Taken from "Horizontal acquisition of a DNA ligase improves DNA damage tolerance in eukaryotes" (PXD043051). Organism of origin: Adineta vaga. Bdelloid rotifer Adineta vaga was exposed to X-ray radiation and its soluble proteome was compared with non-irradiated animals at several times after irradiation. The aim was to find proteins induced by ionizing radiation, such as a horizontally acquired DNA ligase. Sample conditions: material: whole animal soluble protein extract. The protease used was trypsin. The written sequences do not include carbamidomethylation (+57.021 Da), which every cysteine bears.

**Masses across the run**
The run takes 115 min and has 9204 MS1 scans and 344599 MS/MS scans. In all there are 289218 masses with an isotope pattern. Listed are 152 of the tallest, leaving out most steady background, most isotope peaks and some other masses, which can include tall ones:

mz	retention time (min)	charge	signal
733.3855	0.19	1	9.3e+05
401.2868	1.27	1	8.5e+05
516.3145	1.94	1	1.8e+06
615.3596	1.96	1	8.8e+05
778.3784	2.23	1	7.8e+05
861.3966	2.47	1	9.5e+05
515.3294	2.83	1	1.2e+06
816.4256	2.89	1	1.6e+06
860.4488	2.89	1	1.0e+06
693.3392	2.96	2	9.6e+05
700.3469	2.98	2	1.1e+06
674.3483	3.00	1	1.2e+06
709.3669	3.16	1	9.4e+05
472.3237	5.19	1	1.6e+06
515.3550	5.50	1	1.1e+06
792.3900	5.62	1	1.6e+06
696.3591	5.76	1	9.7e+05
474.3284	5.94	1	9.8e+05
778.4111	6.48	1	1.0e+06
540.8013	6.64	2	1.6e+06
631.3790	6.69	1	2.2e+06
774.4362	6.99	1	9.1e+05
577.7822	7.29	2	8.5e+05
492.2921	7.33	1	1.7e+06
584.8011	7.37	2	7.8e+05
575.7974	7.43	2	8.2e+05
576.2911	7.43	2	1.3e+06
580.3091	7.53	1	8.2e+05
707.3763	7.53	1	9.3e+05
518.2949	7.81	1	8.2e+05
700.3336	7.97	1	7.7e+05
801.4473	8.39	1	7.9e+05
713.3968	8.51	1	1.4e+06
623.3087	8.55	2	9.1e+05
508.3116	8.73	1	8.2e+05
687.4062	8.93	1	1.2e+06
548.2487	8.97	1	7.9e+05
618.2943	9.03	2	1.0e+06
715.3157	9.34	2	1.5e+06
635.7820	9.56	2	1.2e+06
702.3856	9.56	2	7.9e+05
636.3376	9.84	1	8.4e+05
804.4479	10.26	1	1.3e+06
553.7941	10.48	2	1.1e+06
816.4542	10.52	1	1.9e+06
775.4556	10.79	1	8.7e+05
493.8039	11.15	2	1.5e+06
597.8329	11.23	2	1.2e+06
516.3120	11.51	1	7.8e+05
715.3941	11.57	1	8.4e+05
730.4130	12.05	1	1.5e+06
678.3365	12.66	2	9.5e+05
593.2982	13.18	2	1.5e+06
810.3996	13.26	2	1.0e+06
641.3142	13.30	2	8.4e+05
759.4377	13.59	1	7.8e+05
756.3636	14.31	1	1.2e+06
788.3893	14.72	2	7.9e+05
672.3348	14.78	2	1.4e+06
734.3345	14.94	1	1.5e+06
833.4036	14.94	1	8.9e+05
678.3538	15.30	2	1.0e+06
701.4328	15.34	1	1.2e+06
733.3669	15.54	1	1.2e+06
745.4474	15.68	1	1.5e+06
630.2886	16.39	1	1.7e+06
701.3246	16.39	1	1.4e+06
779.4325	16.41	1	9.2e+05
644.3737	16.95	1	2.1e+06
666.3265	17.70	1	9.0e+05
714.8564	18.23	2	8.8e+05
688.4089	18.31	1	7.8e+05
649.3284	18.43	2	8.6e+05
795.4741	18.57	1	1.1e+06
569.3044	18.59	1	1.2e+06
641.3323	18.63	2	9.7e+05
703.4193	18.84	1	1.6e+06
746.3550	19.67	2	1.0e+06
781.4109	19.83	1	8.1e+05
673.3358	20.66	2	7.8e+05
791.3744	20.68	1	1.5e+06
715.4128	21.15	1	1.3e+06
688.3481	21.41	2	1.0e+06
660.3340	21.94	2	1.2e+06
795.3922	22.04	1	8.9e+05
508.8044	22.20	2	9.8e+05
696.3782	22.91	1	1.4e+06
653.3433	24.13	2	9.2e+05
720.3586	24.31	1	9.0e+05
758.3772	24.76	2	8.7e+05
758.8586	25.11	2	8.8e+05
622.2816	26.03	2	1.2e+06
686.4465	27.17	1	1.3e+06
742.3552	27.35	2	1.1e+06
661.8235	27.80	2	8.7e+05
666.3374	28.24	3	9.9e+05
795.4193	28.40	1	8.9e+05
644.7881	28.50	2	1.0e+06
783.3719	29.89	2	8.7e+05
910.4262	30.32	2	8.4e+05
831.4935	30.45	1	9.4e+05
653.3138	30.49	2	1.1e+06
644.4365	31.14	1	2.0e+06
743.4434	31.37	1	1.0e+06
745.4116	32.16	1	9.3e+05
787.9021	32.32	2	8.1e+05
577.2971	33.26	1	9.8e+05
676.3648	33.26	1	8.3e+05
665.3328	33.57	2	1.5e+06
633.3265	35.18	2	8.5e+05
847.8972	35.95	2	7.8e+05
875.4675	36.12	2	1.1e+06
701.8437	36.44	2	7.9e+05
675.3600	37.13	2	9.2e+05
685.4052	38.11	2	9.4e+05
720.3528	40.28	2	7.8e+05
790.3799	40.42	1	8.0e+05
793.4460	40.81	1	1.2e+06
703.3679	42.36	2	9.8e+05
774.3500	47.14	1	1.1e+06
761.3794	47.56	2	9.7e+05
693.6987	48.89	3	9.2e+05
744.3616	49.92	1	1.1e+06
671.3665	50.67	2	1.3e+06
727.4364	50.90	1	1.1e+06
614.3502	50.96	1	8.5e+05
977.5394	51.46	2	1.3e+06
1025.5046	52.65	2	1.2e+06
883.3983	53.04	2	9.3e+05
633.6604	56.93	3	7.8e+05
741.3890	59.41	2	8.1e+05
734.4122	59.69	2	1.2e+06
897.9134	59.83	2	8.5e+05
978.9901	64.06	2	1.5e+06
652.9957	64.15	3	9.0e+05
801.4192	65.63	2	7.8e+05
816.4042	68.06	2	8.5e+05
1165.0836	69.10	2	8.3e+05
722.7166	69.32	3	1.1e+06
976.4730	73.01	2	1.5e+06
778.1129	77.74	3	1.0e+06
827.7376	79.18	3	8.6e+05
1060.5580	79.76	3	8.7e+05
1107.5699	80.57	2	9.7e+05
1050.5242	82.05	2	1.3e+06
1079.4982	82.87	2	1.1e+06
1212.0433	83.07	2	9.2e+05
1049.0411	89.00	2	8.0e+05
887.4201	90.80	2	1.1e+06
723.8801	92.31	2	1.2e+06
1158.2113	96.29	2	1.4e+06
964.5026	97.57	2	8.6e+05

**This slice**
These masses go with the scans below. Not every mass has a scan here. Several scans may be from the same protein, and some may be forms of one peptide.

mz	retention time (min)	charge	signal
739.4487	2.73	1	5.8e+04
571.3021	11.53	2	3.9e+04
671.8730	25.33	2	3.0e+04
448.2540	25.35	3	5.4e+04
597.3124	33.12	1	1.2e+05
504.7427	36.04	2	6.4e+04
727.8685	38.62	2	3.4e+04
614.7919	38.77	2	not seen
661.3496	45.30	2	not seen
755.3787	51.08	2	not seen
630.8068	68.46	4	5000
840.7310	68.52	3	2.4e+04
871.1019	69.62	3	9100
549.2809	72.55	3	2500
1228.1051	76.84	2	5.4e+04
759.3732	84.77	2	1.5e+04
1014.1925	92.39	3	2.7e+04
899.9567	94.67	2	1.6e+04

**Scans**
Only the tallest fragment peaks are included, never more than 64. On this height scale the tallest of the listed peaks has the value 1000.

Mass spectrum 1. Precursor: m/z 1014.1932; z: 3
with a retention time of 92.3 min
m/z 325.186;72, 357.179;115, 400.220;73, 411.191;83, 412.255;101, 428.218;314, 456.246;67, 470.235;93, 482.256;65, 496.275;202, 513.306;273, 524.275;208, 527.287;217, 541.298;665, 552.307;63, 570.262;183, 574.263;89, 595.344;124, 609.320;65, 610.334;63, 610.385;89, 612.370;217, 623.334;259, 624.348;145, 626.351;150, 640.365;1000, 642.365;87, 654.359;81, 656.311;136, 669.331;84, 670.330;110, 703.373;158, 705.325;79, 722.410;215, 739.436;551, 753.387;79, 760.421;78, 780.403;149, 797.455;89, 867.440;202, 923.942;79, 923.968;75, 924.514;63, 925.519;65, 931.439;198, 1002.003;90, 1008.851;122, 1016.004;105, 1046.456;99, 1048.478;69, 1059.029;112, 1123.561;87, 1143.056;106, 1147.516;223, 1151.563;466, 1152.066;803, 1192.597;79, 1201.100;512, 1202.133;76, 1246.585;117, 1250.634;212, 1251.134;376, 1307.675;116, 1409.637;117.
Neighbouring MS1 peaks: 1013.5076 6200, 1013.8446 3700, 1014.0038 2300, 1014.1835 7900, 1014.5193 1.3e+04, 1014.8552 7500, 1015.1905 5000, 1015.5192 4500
Explained peaks:
- 470.235: y4
- 656.311: y5 +W
- 931.439: y7 +FQ
- 1016.004: y17(2+)
- 428.218: b4
- 541.298: b5 +L
- 1192.597: b22(2+)
- 411.191: b4-NH3
- 524.275: b5-NH3
- 400.220: a4
Proposed sequence: LAENLSVGPQGVDPIRYVAEFQWDHAK with an M+1 precursor
Match confidence: 55%
Alternative assignments: none in contention
Protein: Enoyl reductase (ER) domain-containing protein (EDS130_LOCUS1061, A0A814E3E7, Adineta ricciae), if the peptide is right

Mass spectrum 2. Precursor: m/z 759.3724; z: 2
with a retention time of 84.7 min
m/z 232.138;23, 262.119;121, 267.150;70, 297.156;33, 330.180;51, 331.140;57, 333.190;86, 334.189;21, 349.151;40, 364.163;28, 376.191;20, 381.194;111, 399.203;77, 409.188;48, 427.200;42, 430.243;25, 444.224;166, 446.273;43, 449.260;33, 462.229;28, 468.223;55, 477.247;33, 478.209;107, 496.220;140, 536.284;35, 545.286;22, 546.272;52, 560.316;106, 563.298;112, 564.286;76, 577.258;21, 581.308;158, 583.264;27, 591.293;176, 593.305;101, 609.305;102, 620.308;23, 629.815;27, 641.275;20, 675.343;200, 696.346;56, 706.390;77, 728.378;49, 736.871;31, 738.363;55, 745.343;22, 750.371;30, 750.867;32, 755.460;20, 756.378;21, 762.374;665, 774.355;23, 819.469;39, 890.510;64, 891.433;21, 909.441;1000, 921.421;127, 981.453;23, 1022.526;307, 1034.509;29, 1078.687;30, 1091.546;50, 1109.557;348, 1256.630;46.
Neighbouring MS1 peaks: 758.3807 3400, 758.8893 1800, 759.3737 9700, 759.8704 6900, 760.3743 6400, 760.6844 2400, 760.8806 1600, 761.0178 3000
Explained peaks:
- 232.138: y2 +GR
- 333.190: y3 +T
- 446.273: y4 +I
- 560.316: y5 +N
- 675.343: y6 +D
- 762.374: y7 +S
- 909.441: y8 +F
- 1022.526: y9 +I
- 1109.557: y10 +S
- 1256.630: y11 +F
- 262.119: b3 +GGF
- 409.188: b4 +F
- 496.220: b5 +S
- 609.305: b6 +I
- 756.378: b7 +F
- 745.343: y7-NH3
- 891.433: y8-H2O
- 1091.546: y10-H2O
- 546.272: y10-H2O(2+)
- 620.308: y11-NH3(2+)
- 478.209: b5-H2O
- 591.293: b6-H2O
- 738.363: b7-H2O
- 381.194: a4
- 468.223: a5
- 581.308: a6
- 728.378: a7
- 750.371: precursor-H2O(2+)
- 750.867: precursor-NH3(2+)
Proposed sequence: GGFFSIFSDNITGR
Match confidence: 65%
Alternative assignments: GGFFSLFSDNITGR (confidence 30%)
I/L variants: identical fragment masses.
Protein: Activator of Hsp90 ATPase AHSA1-like N-terminal domain-containing protein (EDS130_LOCUS13483, A0A813ZTN4, Adineta ricciae)

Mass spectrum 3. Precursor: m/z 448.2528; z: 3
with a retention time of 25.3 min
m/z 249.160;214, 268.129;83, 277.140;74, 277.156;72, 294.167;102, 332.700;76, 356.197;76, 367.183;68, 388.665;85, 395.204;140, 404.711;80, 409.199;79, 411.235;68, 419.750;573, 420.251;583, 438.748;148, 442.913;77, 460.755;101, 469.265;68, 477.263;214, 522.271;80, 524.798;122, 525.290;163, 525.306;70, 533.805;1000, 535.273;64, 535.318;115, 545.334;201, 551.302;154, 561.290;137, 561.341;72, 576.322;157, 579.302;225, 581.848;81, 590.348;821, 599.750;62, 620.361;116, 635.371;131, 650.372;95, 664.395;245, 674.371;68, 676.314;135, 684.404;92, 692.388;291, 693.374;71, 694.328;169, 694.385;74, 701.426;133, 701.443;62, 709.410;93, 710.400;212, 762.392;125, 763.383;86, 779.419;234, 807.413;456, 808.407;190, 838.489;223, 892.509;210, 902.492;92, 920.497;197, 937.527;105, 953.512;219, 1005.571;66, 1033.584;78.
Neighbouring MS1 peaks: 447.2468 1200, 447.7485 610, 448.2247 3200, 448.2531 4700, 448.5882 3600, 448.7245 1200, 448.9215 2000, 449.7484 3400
Explained peaks:
- 545.334: y5
- 701.426: y6 +R
- 838.489: y7 +H
- 419.750: y7(2+)
- 953.512: y8 +D
- 477.263: y8(2+)
- 533.805: y9(2+) +L
- 590.348: y10(2+) +L
- 277.156: b2 +YL
- 684.404: y6-NH3
- 411.235: y7-NH3(2+)
- 524.798: y9-H2O(2+)
- 525.290: y9-NH3(2+)
- 249.160: a2
- 420.251: y7(2+) isotope
Proposed sequence: YLLDHRPTSLK
Match confidence: 99%
Alternative assignments: none in contention
Protein: Uncharacterized protein (IZO911_LOCUS14469, A0A818ZIJ7, Adineta steineri)

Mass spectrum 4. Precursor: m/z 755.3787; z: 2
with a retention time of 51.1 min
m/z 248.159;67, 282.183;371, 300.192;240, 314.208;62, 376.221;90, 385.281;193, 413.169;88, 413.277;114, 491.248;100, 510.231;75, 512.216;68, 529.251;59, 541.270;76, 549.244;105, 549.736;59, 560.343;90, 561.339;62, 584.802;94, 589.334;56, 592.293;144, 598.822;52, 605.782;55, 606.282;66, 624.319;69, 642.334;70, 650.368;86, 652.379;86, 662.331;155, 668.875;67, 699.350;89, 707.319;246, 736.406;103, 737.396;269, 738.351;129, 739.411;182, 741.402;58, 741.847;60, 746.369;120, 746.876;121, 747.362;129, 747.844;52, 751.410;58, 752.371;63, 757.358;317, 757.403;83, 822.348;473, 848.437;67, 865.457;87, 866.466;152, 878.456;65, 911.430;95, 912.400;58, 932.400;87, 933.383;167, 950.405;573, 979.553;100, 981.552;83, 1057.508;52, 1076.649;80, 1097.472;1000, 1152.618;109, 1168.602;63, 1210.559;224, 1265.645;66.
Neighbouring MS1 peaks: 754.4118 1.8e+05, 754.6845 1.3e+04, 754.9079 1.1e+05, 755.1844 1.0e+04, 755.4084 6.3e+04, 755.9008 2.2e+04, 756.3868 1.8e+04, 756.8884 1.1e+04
Explained peaks:
- 248.159: y2 +TK
- 376.221: y3 +Q
- 491.248: y4 +D
- 592.293: y5 +T
- 707.319: y6 +D
- 822.348: y7 +D
- 950.405: y8 +Q
- 1097.472: y9 +F
- 549.244: y9(2+)
- 1210.559: y10 +I
- 605.782: y10(2+)
- 662.331: y11(2+) +L
- 300.192: b3 +VSL
- 413.277: b4 +I
- 560.343: b5 +F
- 932.400: y8-H2O
- 933.383: y8-NH3
- 282.183: b3-H2O
- 385.281: a4
- 746.369: precursor-H2O(2+)
- 314.208: internal SLI
- 606.282: y10(2+) isotope
- 746.876: precursor-H2O(2+) isotope
Proposed sequence: VSLIFQDDTDQTK
Match confidence: 99%
Alternative assignments: none in contention
Protein: Activator of Hsp90 ATPase AHSA1-like N-terminal domain-containing protein (EDS130_LOCUS13483, A0A813ZTN4, Adineta ricciae)

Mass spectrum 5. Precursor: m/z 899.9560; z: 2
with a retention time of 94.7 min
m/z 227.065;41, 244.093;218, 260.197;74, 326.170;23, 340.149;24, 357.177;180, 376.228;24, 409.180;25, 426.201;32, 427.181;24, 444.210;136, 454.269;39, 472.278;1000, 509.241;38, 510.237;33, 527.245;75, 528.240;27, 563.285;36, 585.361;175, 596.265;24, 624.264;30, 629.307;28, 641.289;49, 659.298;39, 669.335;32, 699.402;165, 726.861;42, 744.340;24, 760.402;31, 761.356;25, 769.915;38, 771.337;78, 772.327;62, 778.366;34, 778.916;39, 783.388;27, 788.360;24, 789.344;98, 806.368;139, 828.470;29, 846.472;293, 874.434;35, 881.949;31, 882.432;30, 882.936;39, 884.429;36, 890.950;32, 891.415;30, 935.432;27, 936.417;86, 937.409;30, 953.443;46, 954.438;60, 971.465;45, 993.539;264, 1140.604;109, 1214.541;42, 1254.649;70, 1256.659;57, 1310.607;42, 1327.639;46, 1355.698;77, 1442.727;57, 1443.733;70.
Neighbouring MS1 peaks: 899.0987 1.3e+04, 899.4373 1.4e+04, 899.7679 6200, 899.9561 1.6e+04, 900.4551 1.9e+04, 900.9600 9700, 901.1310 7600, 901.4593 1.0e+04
Explained peaks:
- 260.197: y2 +LK
- 472.278: y4 +PD
- 585.361: y5 +I
- 699.402: y6 +N
- 846.472: y7 +F
- 993.539: y8 +F
- 1140.604: y9 +F
- 1254.649: y10 +N
- 1355.698: y11 +T
- 1442.727: y12 +S
- 244.093: b2 +DQ
- 357.177: b3 +L
- 444.210: b4 +S
- 659.298: b6 +TN
- 806.368: b7 +F
- 953.443: b8 +F
- 1214.541: b10 +FN
- 1327.639: b11 +I
- 454.269: y4-H2O
- 828.470: y7-H2O
- 227.065: b2-NH3
- 340.149: b3-NH3
- 426.201: b4-H2O
- 427.181: b4-NH3
- 527.245: b5-H2O
- 641.289: b6-H2O
- 788.360: b7-H2O
- 789.344: b7-NH3
- 935.432: b8-H2O
- 936.417: b8-NH3
- 1310.607: b11-NH3
- 890.950: precursor-H2O(2+)
- 326.170: internal IPD
- 510.237: internal TNFF
- 1443.733: y12 isotope
Proposed sequence: DQLSTNFFFNIPDLK
Match confidence: 99%
Alternative assignments: none in contention
Protein: Enoyl reductase (ER) domain-containing protein (EDS130_LOCUS1061, A0A814E3E7, Adineta ricciae)

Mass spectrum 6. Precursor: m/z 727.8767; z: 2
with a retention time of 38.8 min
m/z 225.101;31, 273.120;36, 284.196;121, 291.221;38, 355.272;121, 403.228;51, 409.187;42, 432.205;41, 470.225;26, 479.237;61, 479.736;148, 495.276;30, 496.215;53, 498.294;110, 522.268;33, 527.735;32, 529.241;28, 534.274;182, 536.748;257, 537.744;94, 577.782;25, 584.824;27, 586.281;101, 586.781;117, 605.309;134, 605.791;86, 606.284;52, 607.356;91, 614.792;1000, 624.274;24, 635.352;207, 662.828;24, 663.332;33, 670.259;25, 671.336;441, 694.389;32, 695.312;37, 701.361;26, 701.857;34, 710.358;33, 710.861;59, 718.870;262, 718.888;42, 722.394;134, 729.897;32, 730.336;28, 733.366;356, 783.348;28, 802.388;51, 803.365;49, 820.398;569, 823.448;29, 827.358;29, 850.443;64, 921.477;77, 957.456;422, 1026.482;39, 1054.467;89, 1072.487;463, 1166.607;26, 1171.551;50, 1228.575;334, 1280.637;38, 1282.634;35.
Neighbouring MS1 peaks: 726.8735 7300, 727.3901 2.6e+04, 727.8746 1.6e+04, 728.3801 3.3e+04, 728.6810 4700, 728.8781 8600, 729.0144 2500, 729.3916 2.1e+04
Explained peaks:
- 403.228: y3 +LDR
- 534.274: y4 +M
- 605.309: y5 +A
- 733.366: y6 +Q
- 820.398: y7 +S
- 957.456: y8 +H
- 479.237: y8(2+)
- 1072.487: y9 +D
- 536.748: y9(2+)
- 1171.551: y10 +V
- 586.281: y10(2+)
- 1228.575: y11 +G
- 614.792: y11(2+)
- 671.336: y12(2+) +I
- 284.196: b3 +LIG
- 498.294: b5 +VD
- 635.352: b6 +H
- 722.394: b7 +S
- 850.443: b8 +Q
- 921.477: b9 +A
- 1280.637: b12 +MLD
- 273.120: y2-NH3
- 802.388: y7-H2O
- 803.365: y7-NH3
- 470.225: y8-H2O(2+)
- 1054.467: y9-H2O
- 527.735: y9-H2O(2+)
- 605.791: y11-H2O(2+)
- 606.284: y11-NH3(2+)
- 662.828: y12-NH3(2+)
- 607.356: a6
- 694.389: a7
- 718.870: precursor-H2O(2+)
- 225.101: internal HS
- 409.187: internal GVDH
- 586.781: y10(2+) isotope
- 663.332: y12-NH3(2+) isotope
Proposed sequence: LIGVDHSQAMLDR
Match confidence: 99%
Alternative assignments: none in contention
Protein: Methyltransferase domain-containing protein (EDS130_LOCUS24180, A0A814BSQ1, Adineta ricciae)

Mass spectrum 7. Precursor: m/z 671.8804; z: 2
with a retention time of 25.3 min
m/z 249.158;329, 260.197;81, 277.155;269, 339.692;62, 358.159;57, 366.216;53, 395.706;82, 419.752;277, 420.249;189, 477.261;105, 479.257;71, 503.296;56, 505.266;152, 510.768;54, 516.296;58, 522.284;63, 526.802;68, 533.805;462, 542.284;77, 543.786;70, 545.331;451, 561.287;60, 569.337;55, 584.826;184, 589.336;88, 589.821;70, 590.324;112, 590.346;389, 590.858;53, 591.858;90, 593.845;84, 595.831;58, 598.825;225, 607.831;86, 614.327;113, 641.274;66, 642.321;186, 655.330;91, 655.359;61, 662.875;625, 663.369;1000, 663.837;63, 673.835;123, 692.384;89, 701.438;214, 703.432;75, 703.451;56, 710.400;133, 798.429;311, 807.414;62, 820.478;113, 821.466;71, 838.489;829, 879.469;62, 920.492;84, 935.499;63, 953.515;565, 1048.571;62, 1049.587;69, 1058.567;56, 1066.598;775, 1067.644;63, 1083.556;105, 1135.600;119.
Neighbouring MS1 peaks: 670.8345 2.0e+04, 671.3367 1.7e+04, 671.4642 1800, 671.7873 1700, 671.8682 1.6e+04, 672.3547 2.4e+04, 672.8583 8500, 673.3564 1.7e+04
The same neutral mass as scan 3, in a different charge state and at about the same time. Shared peaks include scan 3's y5, y6, y7, y7(2+), y8, y8(2+), y9(2+) and y10(2+).
Explained peaks:
- 260.197: y2 +LK
- 545.331: y5 +PTS
- 701.438: y6 +R
- 838.489: y7 +H
- 419.752: y7(2+)
- 953.515: y8 +D
- 477.261: y8(2+)
- 1066.598: y9 +L
- 533.805: y9(2+)
- 590.346: y10(2+) +L
- 277.155: b2 +YL
- 505.266: b4 +LD
- 642.321: b5 +H
- 798.429: b6 +R
- 1083.556: b9 +PTS
- 542.284: b9(2+)
- 598.825: b10(2+) +L
- 820.478: y7-H2O
- 821.466: y7-NH3
- 935.499: y8-H2O
- 1049.587: y9-NH3
- 589.821: b10-H2O(2+)
- 249.158: a2
- 614.327: a5
- 662.875: precursor-H2O(2+)
- 663.369: precursor-NH3(2+)
Proposed sequence: YLLDHRPTSLK
Match confidence: 99%
Alternative assignments: none in contention
Protein: Uncharacterized protein (IZO911_LOCUS14469, A0A818ZIJ7, Adineta steineri)

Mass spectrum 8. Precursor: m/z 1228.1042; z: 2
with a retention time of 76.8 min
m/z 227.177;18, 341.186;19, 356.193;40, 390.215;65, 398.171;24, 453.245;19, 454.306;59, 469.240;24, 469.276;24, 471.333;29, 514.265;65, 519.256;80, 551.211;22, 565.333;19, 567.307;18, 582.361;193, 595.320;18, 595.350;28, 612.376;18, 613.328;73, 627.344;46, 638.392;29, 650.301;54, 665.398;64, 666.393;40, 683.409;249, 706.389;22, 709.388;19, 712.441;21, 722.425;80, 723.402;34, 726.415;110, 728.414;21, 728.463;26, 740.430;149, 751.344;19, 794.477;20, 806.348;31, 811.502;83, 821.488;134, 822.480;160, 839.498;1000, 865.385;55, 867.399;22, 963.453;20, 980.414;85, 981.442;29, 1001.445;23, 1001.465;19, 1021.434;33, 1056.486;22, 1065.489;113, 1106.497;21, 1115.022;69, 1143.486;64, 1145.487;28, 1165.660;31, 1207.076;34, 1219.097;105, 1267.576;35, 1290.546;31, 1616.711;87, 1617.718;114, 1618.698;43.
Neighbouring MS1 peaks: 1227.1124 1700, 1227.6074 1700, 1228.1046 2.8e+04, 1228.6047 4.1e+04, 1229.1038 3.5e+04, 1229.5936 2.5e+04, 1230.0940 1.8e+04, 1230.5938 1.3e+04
Explained peaks: none
Proposed sequence: no confident match

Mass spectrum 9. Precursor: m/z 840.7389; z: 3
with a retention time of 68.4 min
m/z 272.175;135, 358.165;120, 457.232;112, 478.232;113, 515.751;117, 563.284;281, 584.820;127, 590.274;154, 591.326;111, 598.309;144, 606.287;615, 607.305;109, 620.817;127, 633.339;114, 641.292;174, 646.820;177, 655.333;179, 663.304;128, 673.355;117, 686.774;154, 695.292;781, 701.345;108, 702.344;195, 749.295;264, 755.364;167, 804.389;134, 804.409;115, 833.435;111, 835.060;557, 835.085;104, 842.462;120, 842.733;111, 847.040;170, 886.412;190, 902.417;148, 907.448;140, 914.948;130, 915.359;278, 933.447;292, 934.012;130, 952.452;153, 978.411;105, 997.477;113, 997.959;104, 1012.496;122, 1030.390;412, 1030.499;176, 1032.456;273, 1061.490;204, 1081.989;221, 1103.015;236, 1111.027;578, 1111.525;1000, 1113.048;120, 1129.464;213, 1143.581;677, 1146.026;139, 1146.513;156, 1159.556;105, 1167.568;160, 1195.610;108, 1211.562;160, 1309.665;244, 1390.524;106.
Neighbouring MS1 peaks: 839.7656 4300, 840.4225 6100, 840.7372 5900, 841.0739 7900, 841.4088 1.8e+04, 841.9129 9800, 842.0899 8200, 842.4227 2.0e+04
Explained peaks:
- 563.284: y4
- 886.412: y6 +WH
- 1211.562: y9 +PNN
- 606.287: y9(2+)
- 663.304: y10(2+) +N
- 755.364: y12(2+) +AI
- 1061.490: y17(2+)
- 1111.027: y18(2+) +V
- 1167.568: y19(2+) +I
- 1195.610: b10
- 598.309: b10(2+)
- 1309.665: b11 +N
- 655.333: b11(2+)
- 646.820: b11-NH3(2+)
- 902.417: b15-NH3(2+)
- 272.175: a2
- 835.060: precursor-NH3(3+)
- 457.232: internal IVED
- 1111.525: y18(2+) isotope
Proposed sequence: WIVEDRPDAINPNNWHWTEK
Match confidence: 90%
Alternative assignments: none in contention
Protein: Activator of Hsp90 ATPase AHSA1-like N-terminal domain-containing protein (EDS130_LOCUS13483, A0A813ZTN4, Adineta ricciae)

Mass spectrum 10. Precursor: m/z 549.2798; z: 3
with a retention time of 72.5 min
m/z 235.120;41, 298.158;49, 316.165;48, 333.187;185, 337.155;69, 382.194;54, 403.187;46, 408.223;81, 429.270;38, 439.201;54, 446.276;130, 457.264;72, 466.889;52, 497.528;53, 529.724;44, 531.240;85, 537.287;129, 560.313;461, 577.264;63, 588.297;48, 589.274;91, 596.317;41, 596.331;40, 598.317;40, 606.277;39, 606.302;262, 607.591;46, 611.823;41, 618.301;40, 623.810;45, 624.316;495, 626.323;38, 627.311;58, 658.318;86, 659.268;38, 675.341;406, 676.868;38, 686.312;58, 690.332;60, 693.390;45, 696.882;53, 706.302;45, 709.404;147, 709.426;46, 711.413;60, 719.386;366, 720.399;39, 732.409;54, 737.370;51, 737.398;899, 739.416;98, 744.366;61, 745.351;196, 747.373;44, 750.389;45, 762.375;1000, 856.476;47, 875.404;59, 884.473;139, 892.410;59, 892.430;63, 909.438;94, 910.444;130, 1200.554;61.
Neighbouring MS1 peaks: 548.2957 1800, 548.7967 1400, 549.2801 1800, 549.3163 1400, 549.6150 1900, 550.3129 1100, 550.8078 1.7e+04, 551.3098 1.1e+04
Explained peaks:
- 333.187: y3 +TGR
- 446.276: y4 +I
- 560.313: y5 +N
- 675.341: y6 +D
- 762.375: y7 +S
- 909.438: y8 +F
- 537.287: b5
- 624.316: b6 +S
- 737.398: b7 +I
- 884.473: b8 +F
- 1200.554: b11 +SDN
- 316.165: y3-NH3
- 658.318: y6-NH3
- 744.366: y7-H2O
- 745.351: y7-NH3
- 892.410: y8-NH3
- 606.302: b6-H2O
- 719.386: b7-H2O
- 596.317: a6
- 709.404: a7
- 856.476: a8
- 439.201: internal GFFS
Proposed sequence: KGGFFSIFSDNITGR
Match confidence: 65%
Alternative assignments: KGGFFSLFSDNITGR (confidence 30%)
I/L variants: identical fragment masses.
Protein: Activator of Hsp90 ATPase AHSA1-like N-terminal domain-containing protein (EDS130_LOCUS13483, A0A813ZTN4, Adineta ricciae)

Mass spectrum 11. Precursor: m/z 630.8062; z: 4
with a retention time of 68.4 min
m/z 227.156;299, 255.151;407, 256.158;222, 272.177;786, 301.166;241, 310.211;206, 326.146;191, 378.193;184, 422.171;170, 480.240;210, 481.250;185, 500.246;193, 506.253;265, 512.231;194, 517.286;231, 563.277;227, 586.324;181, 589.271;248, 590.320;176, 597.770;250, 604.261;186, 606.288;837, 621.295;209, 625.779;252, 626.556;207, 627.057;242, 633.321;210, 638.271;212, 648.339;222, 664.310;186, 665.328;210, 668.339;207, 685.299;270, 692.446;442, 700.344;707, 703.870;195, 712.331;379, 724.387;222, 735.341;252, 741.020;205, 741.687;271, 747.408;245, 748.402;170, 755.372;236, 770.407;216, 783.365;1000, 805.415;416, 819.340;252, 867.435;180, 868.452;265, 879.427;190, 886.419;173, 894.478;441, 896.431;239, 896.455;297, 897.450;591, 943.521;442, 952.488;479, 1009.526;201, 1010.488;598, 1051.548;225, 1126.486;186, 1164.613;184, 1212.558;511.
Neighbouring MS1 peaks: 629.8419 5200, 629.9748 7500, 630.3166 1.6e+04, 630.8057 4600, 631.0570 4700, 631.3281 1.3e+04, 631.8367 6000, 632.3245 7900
The same neutral mass as scan 9, in a different charge state and at about the same time. The peaks in common include scan 9's y4, y6, y9(2+) and y12(2+).
Explained peaks:
- 563.277: y4
- 700.344: y5 +H
- 886.419: y6 +W
- 606.288: y9(2+) +PNN
- 480.240: y11(3+) +IN
- 755.372: y12(2+) +A
- 741.020: y18(3+)
- 896.455: b7
- 506.253: b8(2+) +D
- 703.870: b12(2+)
- 597.770: y9-NH3(2+)
- 879.427: b7-NH3
- 272.177: a2
- 626.556: precursor-NH3(4+)
- 326.146: internal NPN
- 500.246: internal VEDR
- 512.231: internal PNNW
Proposed sequence: WIVEDRPDAINPNNWHWTEK
Match confidence: 90%
Alternative assignments: none in contention
Protein: Activator of Hsp90 ATPase AHSA1-like N-terminal domain-containing protein (EDS130_LOCUS13483, A0A813ZTN4, Adineta ricciae)

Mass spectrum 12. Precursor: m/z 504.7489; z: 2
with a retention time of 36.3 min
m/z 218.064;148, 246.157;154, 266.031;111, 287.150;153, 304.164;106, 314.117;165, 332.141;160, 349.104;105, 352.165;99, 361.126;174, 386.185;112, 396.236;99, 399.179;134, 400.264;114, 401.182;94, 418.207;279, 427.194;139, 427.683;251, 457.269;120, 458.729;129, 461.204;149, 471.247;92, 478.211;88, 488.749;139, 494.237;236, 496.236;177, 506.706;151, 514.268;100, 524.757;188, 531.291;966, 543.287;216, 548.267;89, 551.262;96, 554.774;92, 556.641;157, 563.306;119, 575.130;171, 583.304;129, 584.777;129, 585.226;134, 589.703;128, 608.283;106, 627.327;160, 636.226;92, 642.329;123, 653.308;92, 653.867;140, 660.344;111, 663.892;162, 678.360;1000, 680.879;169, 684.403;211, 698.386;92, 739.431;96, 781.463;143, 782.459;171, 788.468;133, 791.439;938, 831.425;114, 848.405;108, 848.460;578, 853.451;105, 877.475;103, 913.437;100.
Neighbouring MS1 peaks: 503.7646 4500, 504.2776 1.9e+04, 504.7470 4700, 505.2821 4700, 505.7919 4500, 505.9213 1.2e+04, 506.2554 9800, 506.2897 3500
Explained peaks:
- 304.164: y2 +ER
- 418.207: y3 +N
- 531.291: y4 +I
- 678.360: y5 +F
- 791.439: y6 +L
- 848.460: y7 +G
- 218.064: b2 +CG
- 478.211: b4 +LF
- 401.182: y3-NH3
- 514.268: y4-NH3
- 660.344: y5-H2O
- 831.425: y7-NH3
- 496.236: precursor-NH3(2+)
Proposed sequence: CGLFINER
Match confidence: 99%
Alternative assignments: none in contention
Protein: RNA helicase (KXQ929_LOCUS20502, A0A819EXP8, Adineta steineri)

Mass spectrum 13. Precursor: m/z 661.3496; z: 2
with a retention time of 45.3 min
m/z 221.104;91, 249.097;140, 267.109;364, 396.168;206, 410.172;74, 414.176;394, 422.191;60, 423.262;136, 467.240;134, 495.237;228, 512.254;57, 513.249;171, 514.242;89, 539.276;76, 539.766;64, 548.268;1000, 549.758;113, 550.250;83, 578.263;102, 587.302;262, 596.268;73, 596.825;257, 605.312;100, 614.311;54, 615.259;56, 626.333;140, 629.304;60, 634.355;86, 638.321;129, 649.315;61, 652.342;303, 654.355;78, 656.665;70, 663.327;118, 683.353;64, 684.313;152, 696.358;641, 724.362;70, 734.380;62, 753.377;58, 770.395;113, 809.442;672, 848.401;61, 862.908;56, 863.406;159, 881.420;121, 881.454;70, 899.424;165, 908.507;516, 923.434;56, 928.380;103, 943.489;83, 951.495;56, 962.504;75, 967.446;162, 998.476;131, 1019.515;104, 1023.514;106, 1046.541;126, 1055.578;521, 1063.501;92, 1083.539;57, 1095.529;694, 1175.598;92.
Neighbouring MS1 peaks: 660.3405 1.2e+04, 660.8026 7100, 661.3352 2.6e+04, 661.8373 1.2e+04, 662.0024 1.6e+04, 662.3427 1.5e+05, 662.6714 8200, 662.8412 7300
Explained peaks:
- 423.262: y3 +YLK
- 696.358: y6 +GSE
- 809.442: y7 +L
- 908.507: y8 +V
- 1055.578: y9 +F
- 596.825: y10(2+) +H
- 267.109: b2 +EH
- 414.176: b3 +F
- 513.249: b4 +V
- 626.333: b5 +L
- 683.353: b6 +G
- 770.395: b7 +S
- 899.424: b8 +E
- 1175.598: y10-NH3
- 249.097: b2-H2O
- 396.168: b3-H2O
- 495.237: b4-H2O
- 881.420: b8-H2O
- 652.342: precursor-H2O(2+)
Proposed sequence: EHFVLGSEYLK
Match confidence: 90%
Alternative assignments: none in contention
Protein: Enoyl reductase (ER) domain-containing protein (EDS130_LOCUS1061, A0A814E3E7, Adineta ricciae)

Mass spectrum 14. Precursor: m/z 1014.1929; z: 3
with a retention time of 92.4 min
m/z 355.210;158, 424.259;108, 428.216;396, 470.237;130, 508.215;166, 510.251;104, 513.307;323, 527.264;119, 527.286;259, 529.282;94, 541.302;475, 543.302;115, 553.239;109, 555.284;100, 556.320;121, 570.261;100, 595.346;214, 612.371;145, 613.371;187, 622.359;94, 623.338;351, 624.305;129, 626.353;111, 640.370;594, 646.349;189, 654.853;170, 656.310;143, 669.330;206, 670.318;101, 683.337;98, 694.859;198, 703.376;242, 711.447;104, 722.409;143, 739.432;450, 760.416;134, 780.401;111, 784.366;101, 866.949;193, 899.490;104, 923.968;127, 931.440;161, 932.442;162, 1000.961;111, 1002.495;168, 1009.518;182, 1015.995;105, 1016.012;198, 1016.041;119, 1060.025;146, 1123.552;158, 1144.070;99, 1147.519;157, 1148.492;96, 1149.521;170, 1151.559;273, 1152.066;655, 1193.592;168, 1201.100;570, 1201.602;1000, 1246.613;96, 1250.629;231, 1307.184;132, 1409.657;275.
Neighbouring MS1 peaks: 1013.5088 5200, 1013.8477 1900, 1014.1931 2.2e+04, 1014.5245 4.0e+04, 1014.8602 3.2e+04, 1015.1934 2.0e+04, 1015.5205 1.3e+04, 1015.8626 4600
Explained peaks:
- 355.210: y3 +HAK
- 470.237: y4 +D
- 656.310: y5 +W
- 784.366: y6 +Q
- 931.440: y7 +F
- 1016.012: y17(2+)
- 428.216: b4
- 541.302: b5 +L
- 1009.518: b10
- 513.307: a5
- 932.442: y7 isotope
Proposed sequence: LAENLSVGPQGVDPIRYVAEFQWDHAK with an M+1 precursor
Match confidence: 60%
Alternative assignments: LAENLSVGPQ(+0.98)GVDPIRYVAEFQWDHAK (confidence 25%)
The extra dalton could be deamidation or an isotope peak.
Protein: Enoyl reductase (ER) domain-containing protein (EDS130_LOCUS1061, A0A814E3E7, Adineta ricciae)

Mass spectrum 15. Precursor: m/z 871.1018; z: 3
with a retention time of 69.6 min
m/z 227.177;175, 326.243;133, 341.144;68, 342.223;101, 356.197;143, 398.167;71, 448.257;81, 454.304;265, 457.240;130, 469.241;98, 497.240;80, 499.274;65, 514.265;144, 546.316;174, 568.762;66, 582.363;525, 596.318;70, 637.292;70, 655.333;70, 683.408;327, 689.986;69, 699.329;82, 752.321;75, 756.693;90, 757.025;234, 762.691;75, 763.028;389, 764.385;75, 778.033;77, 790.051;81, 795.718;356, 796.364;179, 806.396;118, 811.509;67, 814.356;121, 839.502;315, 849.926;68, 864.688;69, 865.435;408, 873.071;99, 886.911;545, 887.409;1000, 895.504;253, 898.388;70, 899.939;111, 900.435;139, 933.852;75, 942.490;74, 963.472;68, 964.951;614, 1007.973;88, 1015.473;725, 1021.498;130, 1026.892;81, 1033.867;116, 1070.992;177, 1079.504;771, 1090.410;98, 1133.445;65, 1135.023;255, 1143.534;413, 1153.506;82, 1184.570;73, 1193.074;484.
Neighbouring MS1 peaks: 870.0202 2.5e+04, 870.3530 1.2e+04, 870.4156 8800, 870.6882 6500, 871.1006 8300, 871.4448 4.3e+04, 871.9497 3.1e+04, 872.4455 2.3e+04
Explained peaks: none
Proposed sequence: no peptide assigned

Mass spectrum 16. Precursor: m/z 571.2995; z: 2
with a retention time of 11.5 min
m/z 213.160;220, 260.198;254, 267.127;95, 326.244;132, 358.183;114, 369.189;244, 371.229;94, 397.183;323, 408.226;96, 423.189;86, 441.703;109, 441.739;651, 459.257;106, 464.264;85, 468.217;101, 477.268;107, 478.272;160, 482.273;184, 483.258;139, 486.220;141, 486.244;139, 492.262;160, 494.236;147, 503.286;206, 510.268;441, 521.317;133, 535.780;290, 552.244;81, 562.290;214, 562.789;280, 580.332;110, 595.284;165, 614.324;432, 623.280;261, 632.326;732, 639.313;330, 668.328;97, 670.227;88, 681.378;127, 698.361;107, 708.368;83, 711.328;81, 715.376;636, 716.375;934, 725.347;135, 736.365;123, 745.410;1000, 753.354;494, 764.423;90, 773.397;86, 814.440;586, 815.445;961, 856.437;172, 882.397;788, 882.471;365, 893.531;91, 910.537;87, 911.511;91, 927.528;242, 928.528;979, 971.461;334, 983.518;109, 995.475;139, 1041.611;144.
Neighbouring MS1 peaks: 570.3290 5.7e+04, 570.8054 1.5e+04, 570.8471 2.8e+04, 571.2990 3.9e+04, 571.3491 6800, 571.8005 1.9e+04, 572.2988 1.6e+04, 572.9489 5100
Explained peaks:
- 260.198: y2 +LK
- 503.286: y4 +NE
- 632.326: y5 +E
- 745.410: y6 +I
- 882.471: y7 +H
- 441.739: y7(2+)
- 983.518: y8 +T
- 492.262: y8(2+)
- 535.780: y9(2+) +S
- 397.183: b4
- 510.268: b5 +I
- 639.313: b6 +E
- 753.354: b7 +N
- 882.397: b8 +E
- 441.703: b8(2+)
- 995.475: b9 +L
- 371.229: y3-H2O
- 483.258: y8-H2O(2+)
- 369.189: a4
- 482.273: a5
- 562.290: precursor-H2O(2+)
- 562.789: precursor-NH3(2+)
- 486.220: internal IENE
- 494.236: internal HIEN
Proposed sequence: ASTHIENELK
Match confidence: 99%
Alternative assignments: none in contention
Protein: Enoyl reductase (ER) domain-containing protein (EDS130_LOCUS1061, A0A814E3E7, Adineta ricciae)
Probable second peptide in the scan: VLIVTHQTTK/2 at m/z 570.34, with b2 213.160, b3 326.244, y4 477.268, y5 614.324, y6 715.376, y7 814.440, y8 927.528

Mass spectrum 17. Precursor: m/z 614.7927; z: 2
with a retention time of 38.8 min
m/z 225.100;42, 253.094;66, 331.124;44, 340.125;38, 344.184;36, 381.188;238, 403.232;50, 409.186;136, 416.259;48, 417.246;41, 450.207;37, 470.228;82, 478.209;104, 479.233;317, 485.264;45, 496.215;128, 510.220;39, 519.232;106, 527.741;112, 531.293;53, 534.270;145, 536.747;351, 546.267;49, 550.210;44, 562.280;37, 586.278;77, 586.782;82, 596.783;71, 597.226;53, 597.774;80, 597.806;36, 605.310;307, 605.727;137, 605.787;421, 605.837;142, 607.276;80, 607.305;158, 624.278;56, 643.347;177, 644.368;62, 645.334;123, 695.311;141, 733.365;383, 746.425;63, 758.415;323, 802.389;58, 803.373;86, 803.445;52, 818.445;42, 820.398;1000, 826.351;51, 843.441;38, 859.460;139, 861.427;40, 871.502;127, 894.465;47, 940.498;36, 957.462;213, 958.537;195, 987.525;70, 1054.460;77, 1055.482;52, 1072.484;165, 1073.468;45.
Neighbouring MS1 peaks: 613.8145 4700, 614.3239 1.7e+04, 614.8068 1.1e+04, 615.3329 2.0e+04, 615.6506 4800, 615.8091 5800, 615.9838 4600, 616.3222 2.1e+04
Relative to scan 6, the neutral mass is about 226.17 Da lighter. Shared peaks include that scan's y5, y6, y7, y8, y8(2+), y9, y9(2+) and y10(2+). Shifted by that mass: scan 6's b6 to 409.186 (b4 here), b7 to 496.215 (b5 here), b8 to 624.278 (b6 here), b9 to 695.311 (b7 here), b12 to 1054.460 (b10 here).
Explained peaks:
- 403.232: y3 +LDR
- 534.270: y4 +M
- 605.310: y5 +A
- 733.365: y6 +Q
- 820.398: y7 +S
- 957.462: y8 +H
- 479.233: y8(2+)
- 1072.484: y9 +D
- 536.747: y9(2+)
- 586.278: y10(2+) +V
- 409.186: b4
- 496.215: b5 +S
- 624.278: b6 +Q
- 695.311: b7 +A
- 826.351: b8 +M
- 470.228: b9(2+) +L
- 1054.460: b10 +D
- 527.741: b10(2+)
- 802.389: y7-H2O
- 803.373: y7-NH3
- 478.209: b5-H2O
- 381.188: a4
- 605.787: precursor-H2O(2+)
- 225.100: internal HS
- 253.094: internal DH
- 340.125: internal DHS
- 586.782: y10(2+) isotope
Proposed sequence: GVDHSQAMLDR
Match confidence: 99%
Alternative assignments: none in contention
Protein: Methyltransferase domain-containing protein (EDS130_LOCUS24180, A0A814BSQ1, Adineta ricciae)

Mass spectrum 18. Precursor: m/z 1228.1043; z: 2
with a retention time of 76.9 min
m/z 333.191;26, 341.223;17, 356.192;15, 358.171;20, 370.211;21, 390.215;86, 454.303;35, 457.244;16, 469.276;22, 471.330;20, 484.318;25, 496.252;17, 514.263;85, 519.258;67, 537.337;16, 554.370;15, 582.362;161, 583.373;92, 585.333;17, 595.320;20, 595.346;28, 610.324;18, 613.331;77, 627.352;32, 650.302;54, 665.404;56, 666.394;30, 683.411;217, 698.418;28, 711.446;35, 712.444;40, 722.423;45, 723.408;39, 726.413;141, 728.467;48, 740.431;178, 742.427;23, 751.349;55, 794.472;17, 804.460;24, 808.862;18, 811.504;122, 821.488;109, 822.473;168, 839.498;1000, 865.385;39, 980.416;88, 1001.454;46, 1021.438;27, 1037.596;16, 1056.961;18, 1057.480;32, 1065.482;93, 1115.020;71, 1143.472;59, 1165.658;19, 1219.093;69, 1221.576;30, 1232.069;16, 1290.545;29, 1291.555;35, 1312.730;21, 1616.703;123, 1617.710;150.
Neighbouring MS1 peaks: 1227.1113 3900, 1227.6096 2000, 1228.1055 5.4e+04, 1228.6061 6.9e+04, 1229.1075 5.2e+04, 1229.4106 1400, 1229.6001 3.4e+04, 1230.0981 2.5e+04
Explained peaks: none
Proposed sequence: no confident match

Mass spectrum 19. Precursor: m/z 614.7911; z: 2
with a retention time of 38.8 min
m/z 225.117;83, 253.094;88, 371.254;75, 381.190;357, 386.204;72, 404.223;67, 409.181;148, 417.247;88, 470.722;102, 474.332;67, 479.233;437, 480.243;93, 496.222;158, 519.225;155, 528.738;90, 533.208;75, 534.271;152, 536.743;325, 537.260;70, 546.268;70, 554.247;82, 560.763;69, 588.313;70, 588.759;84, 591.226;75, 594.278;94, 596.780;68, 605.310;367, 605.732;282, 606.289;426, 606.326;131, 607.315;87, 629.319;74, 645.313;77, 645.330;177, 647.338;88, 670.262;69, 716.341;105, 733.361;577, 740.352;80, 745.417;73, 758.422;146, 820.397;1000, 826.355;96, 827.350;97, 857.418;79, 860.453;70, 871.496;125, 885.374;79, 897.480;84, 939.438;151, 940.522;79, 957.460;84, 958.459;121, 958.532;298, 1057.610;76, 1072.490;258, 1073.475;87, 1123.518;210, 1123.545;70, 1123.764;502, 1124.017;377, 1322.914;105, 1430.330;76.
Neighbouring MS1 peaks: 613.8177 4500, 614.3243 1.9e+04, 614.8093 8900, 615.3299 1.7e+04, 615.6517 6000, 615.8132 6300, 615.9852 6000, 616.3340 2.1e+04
Same precursor as scan 17 and at about the same time. The peaks in common include that scan's y4, y5, y6, y7, y8, y8(2+), y9 and y9(2+).
Explained peaks:
- 534.271: y4
- 605.310: y5 +A
- 733.361: y6 +Q
- 820.397: y7 +S
- 957.460: y8 +H
- 479.233: y8(2+)
- 1072.490: y9 +D
- 536.743: y9(2+)
- 409.181: b4
- 496.222: b5 +S
- 826.355: b8 +QAM
- 939.438: b9 +L
- 386.204: y3-NH3
- 716.341: y6-NH3
- 470.722: y8-NH3(2+)
- 519.225: b10-NH3(2+)
- 381.190: a4
- 606.289: precursor-NH3(2+)
- 253.094: internal DH
Proposed sequence: GVDHSQAMLDR
Match confidence: 99%
Alternative assignments: none in contention
Protein: Methyltransferase domain-containing protein (EDS130_LOCUS24180, A0A814BSQ1, Adineta ricciae)

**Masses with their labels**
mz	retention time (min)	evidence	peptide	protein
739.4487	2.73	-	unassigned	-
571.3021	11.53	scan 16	ASTHIENELK	Enoyl reductase (ER) domain-containing protein (A0A814E3E7)
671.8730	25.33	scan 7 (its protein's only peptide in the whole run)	YLLDHRPTSLK	Uncharacterized protein (A0A818ZIJ7) (rests on one peptide)
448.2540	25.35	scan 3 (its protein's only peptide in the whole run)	YLLDHRPTSLK	Uncharacterized protein (A0A818ZIJ7) (rests on one peptide)
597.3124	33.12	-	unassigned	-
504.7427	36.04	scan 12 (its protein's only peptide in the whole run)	CGLFINER	RNA helicase (A0A819EXP8) (rests on one peptide)
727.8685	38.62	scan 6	LIGVDHSQAMLDR	Methyltransferase domain-containing protein (A0A814BSQ1)
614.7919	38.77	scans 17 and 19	GVDHSQAMLDR	Methyltransferase domain-containing protein (A0A814BSQ1)
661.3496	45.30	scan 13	EHFVLGSEYLK	Enoyl reductase (ER) domain-containing protein (A0A814E3E7)
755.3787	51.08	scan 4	VSLIFQDDTDQTK	Activator of Hsp90 ATPase AHSA1-like N-terminal domain-containing protein (A0A813ZTN4)
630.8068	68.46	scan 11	WIVEDRPDAINPNNWHWTEK	Activator of Hsp90 ATPase AHSA1-like N-terminal domain-containing protein (A0A813ZTN4)
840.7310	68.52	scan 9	WIVEDRPDAINPNNWHWTEK	Activator of Hsp90 ATPase AHSA1-like N-terminal domain-containing protein (A0A813ZTN4)
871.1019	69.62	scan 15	unassigned	-
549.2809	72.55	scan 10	KGGFFSIFSDNITGR (I or L uncertain)	Activator of Hsp90 ATPase AHSA1-like N-terminal domain-containing protein (A0A813ZTN4)
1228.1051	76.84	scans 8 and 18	unassigned	-
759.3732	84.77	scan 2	GGFFSIFSDNITGR (I or L uncertain)	Activator of Hsp90 ATPase AHSA1-like N-terminal domain-containing protein (A0A813ZTN4)
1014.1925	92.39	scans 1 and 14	LAENLSVGPQGVDPIRYVAEFQWDHAK with an M+1 precursor (uncertain)	Enoyl reductase (ER) domain-containing protein (A0A814E3E7)
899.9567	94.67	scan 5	DQLSTNFFFNIPDLK	Enoyl reductase (ER) domain-containing protein (A0A814E3E7)

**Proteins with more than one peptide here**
- Scans 2, 4, 9, 10 and 11: 4 peptides of Activator of Hsp90 ATPase AHSA1-like N-terminal domain-containing protein (EDS130_LOCUS13483, A0A813ZTN4, Adineta ricciae). These scans cover residues 11-30, 246-260 and 287-299 of its 338 residues.
- Scans 5, 13, 14 and 16: 4 peptides of Enoyl reductase (ER) domain-containing protein (EDS130_LOCUS1061, A0A814E3E7, Adineta ricciae). These scans cover residues 30-44, 88-114, 131-140 and 176-186 of its 753 residues. Scan 1 may belong here too.
- Scans 6, 17 and 19: 2 peptides of Methyltransferase domain-containing protein (EDS130_LOCUS24180, A0A814BSQ1, Adineta ricciae). These scans cover residues 76-88 of its 271 residues.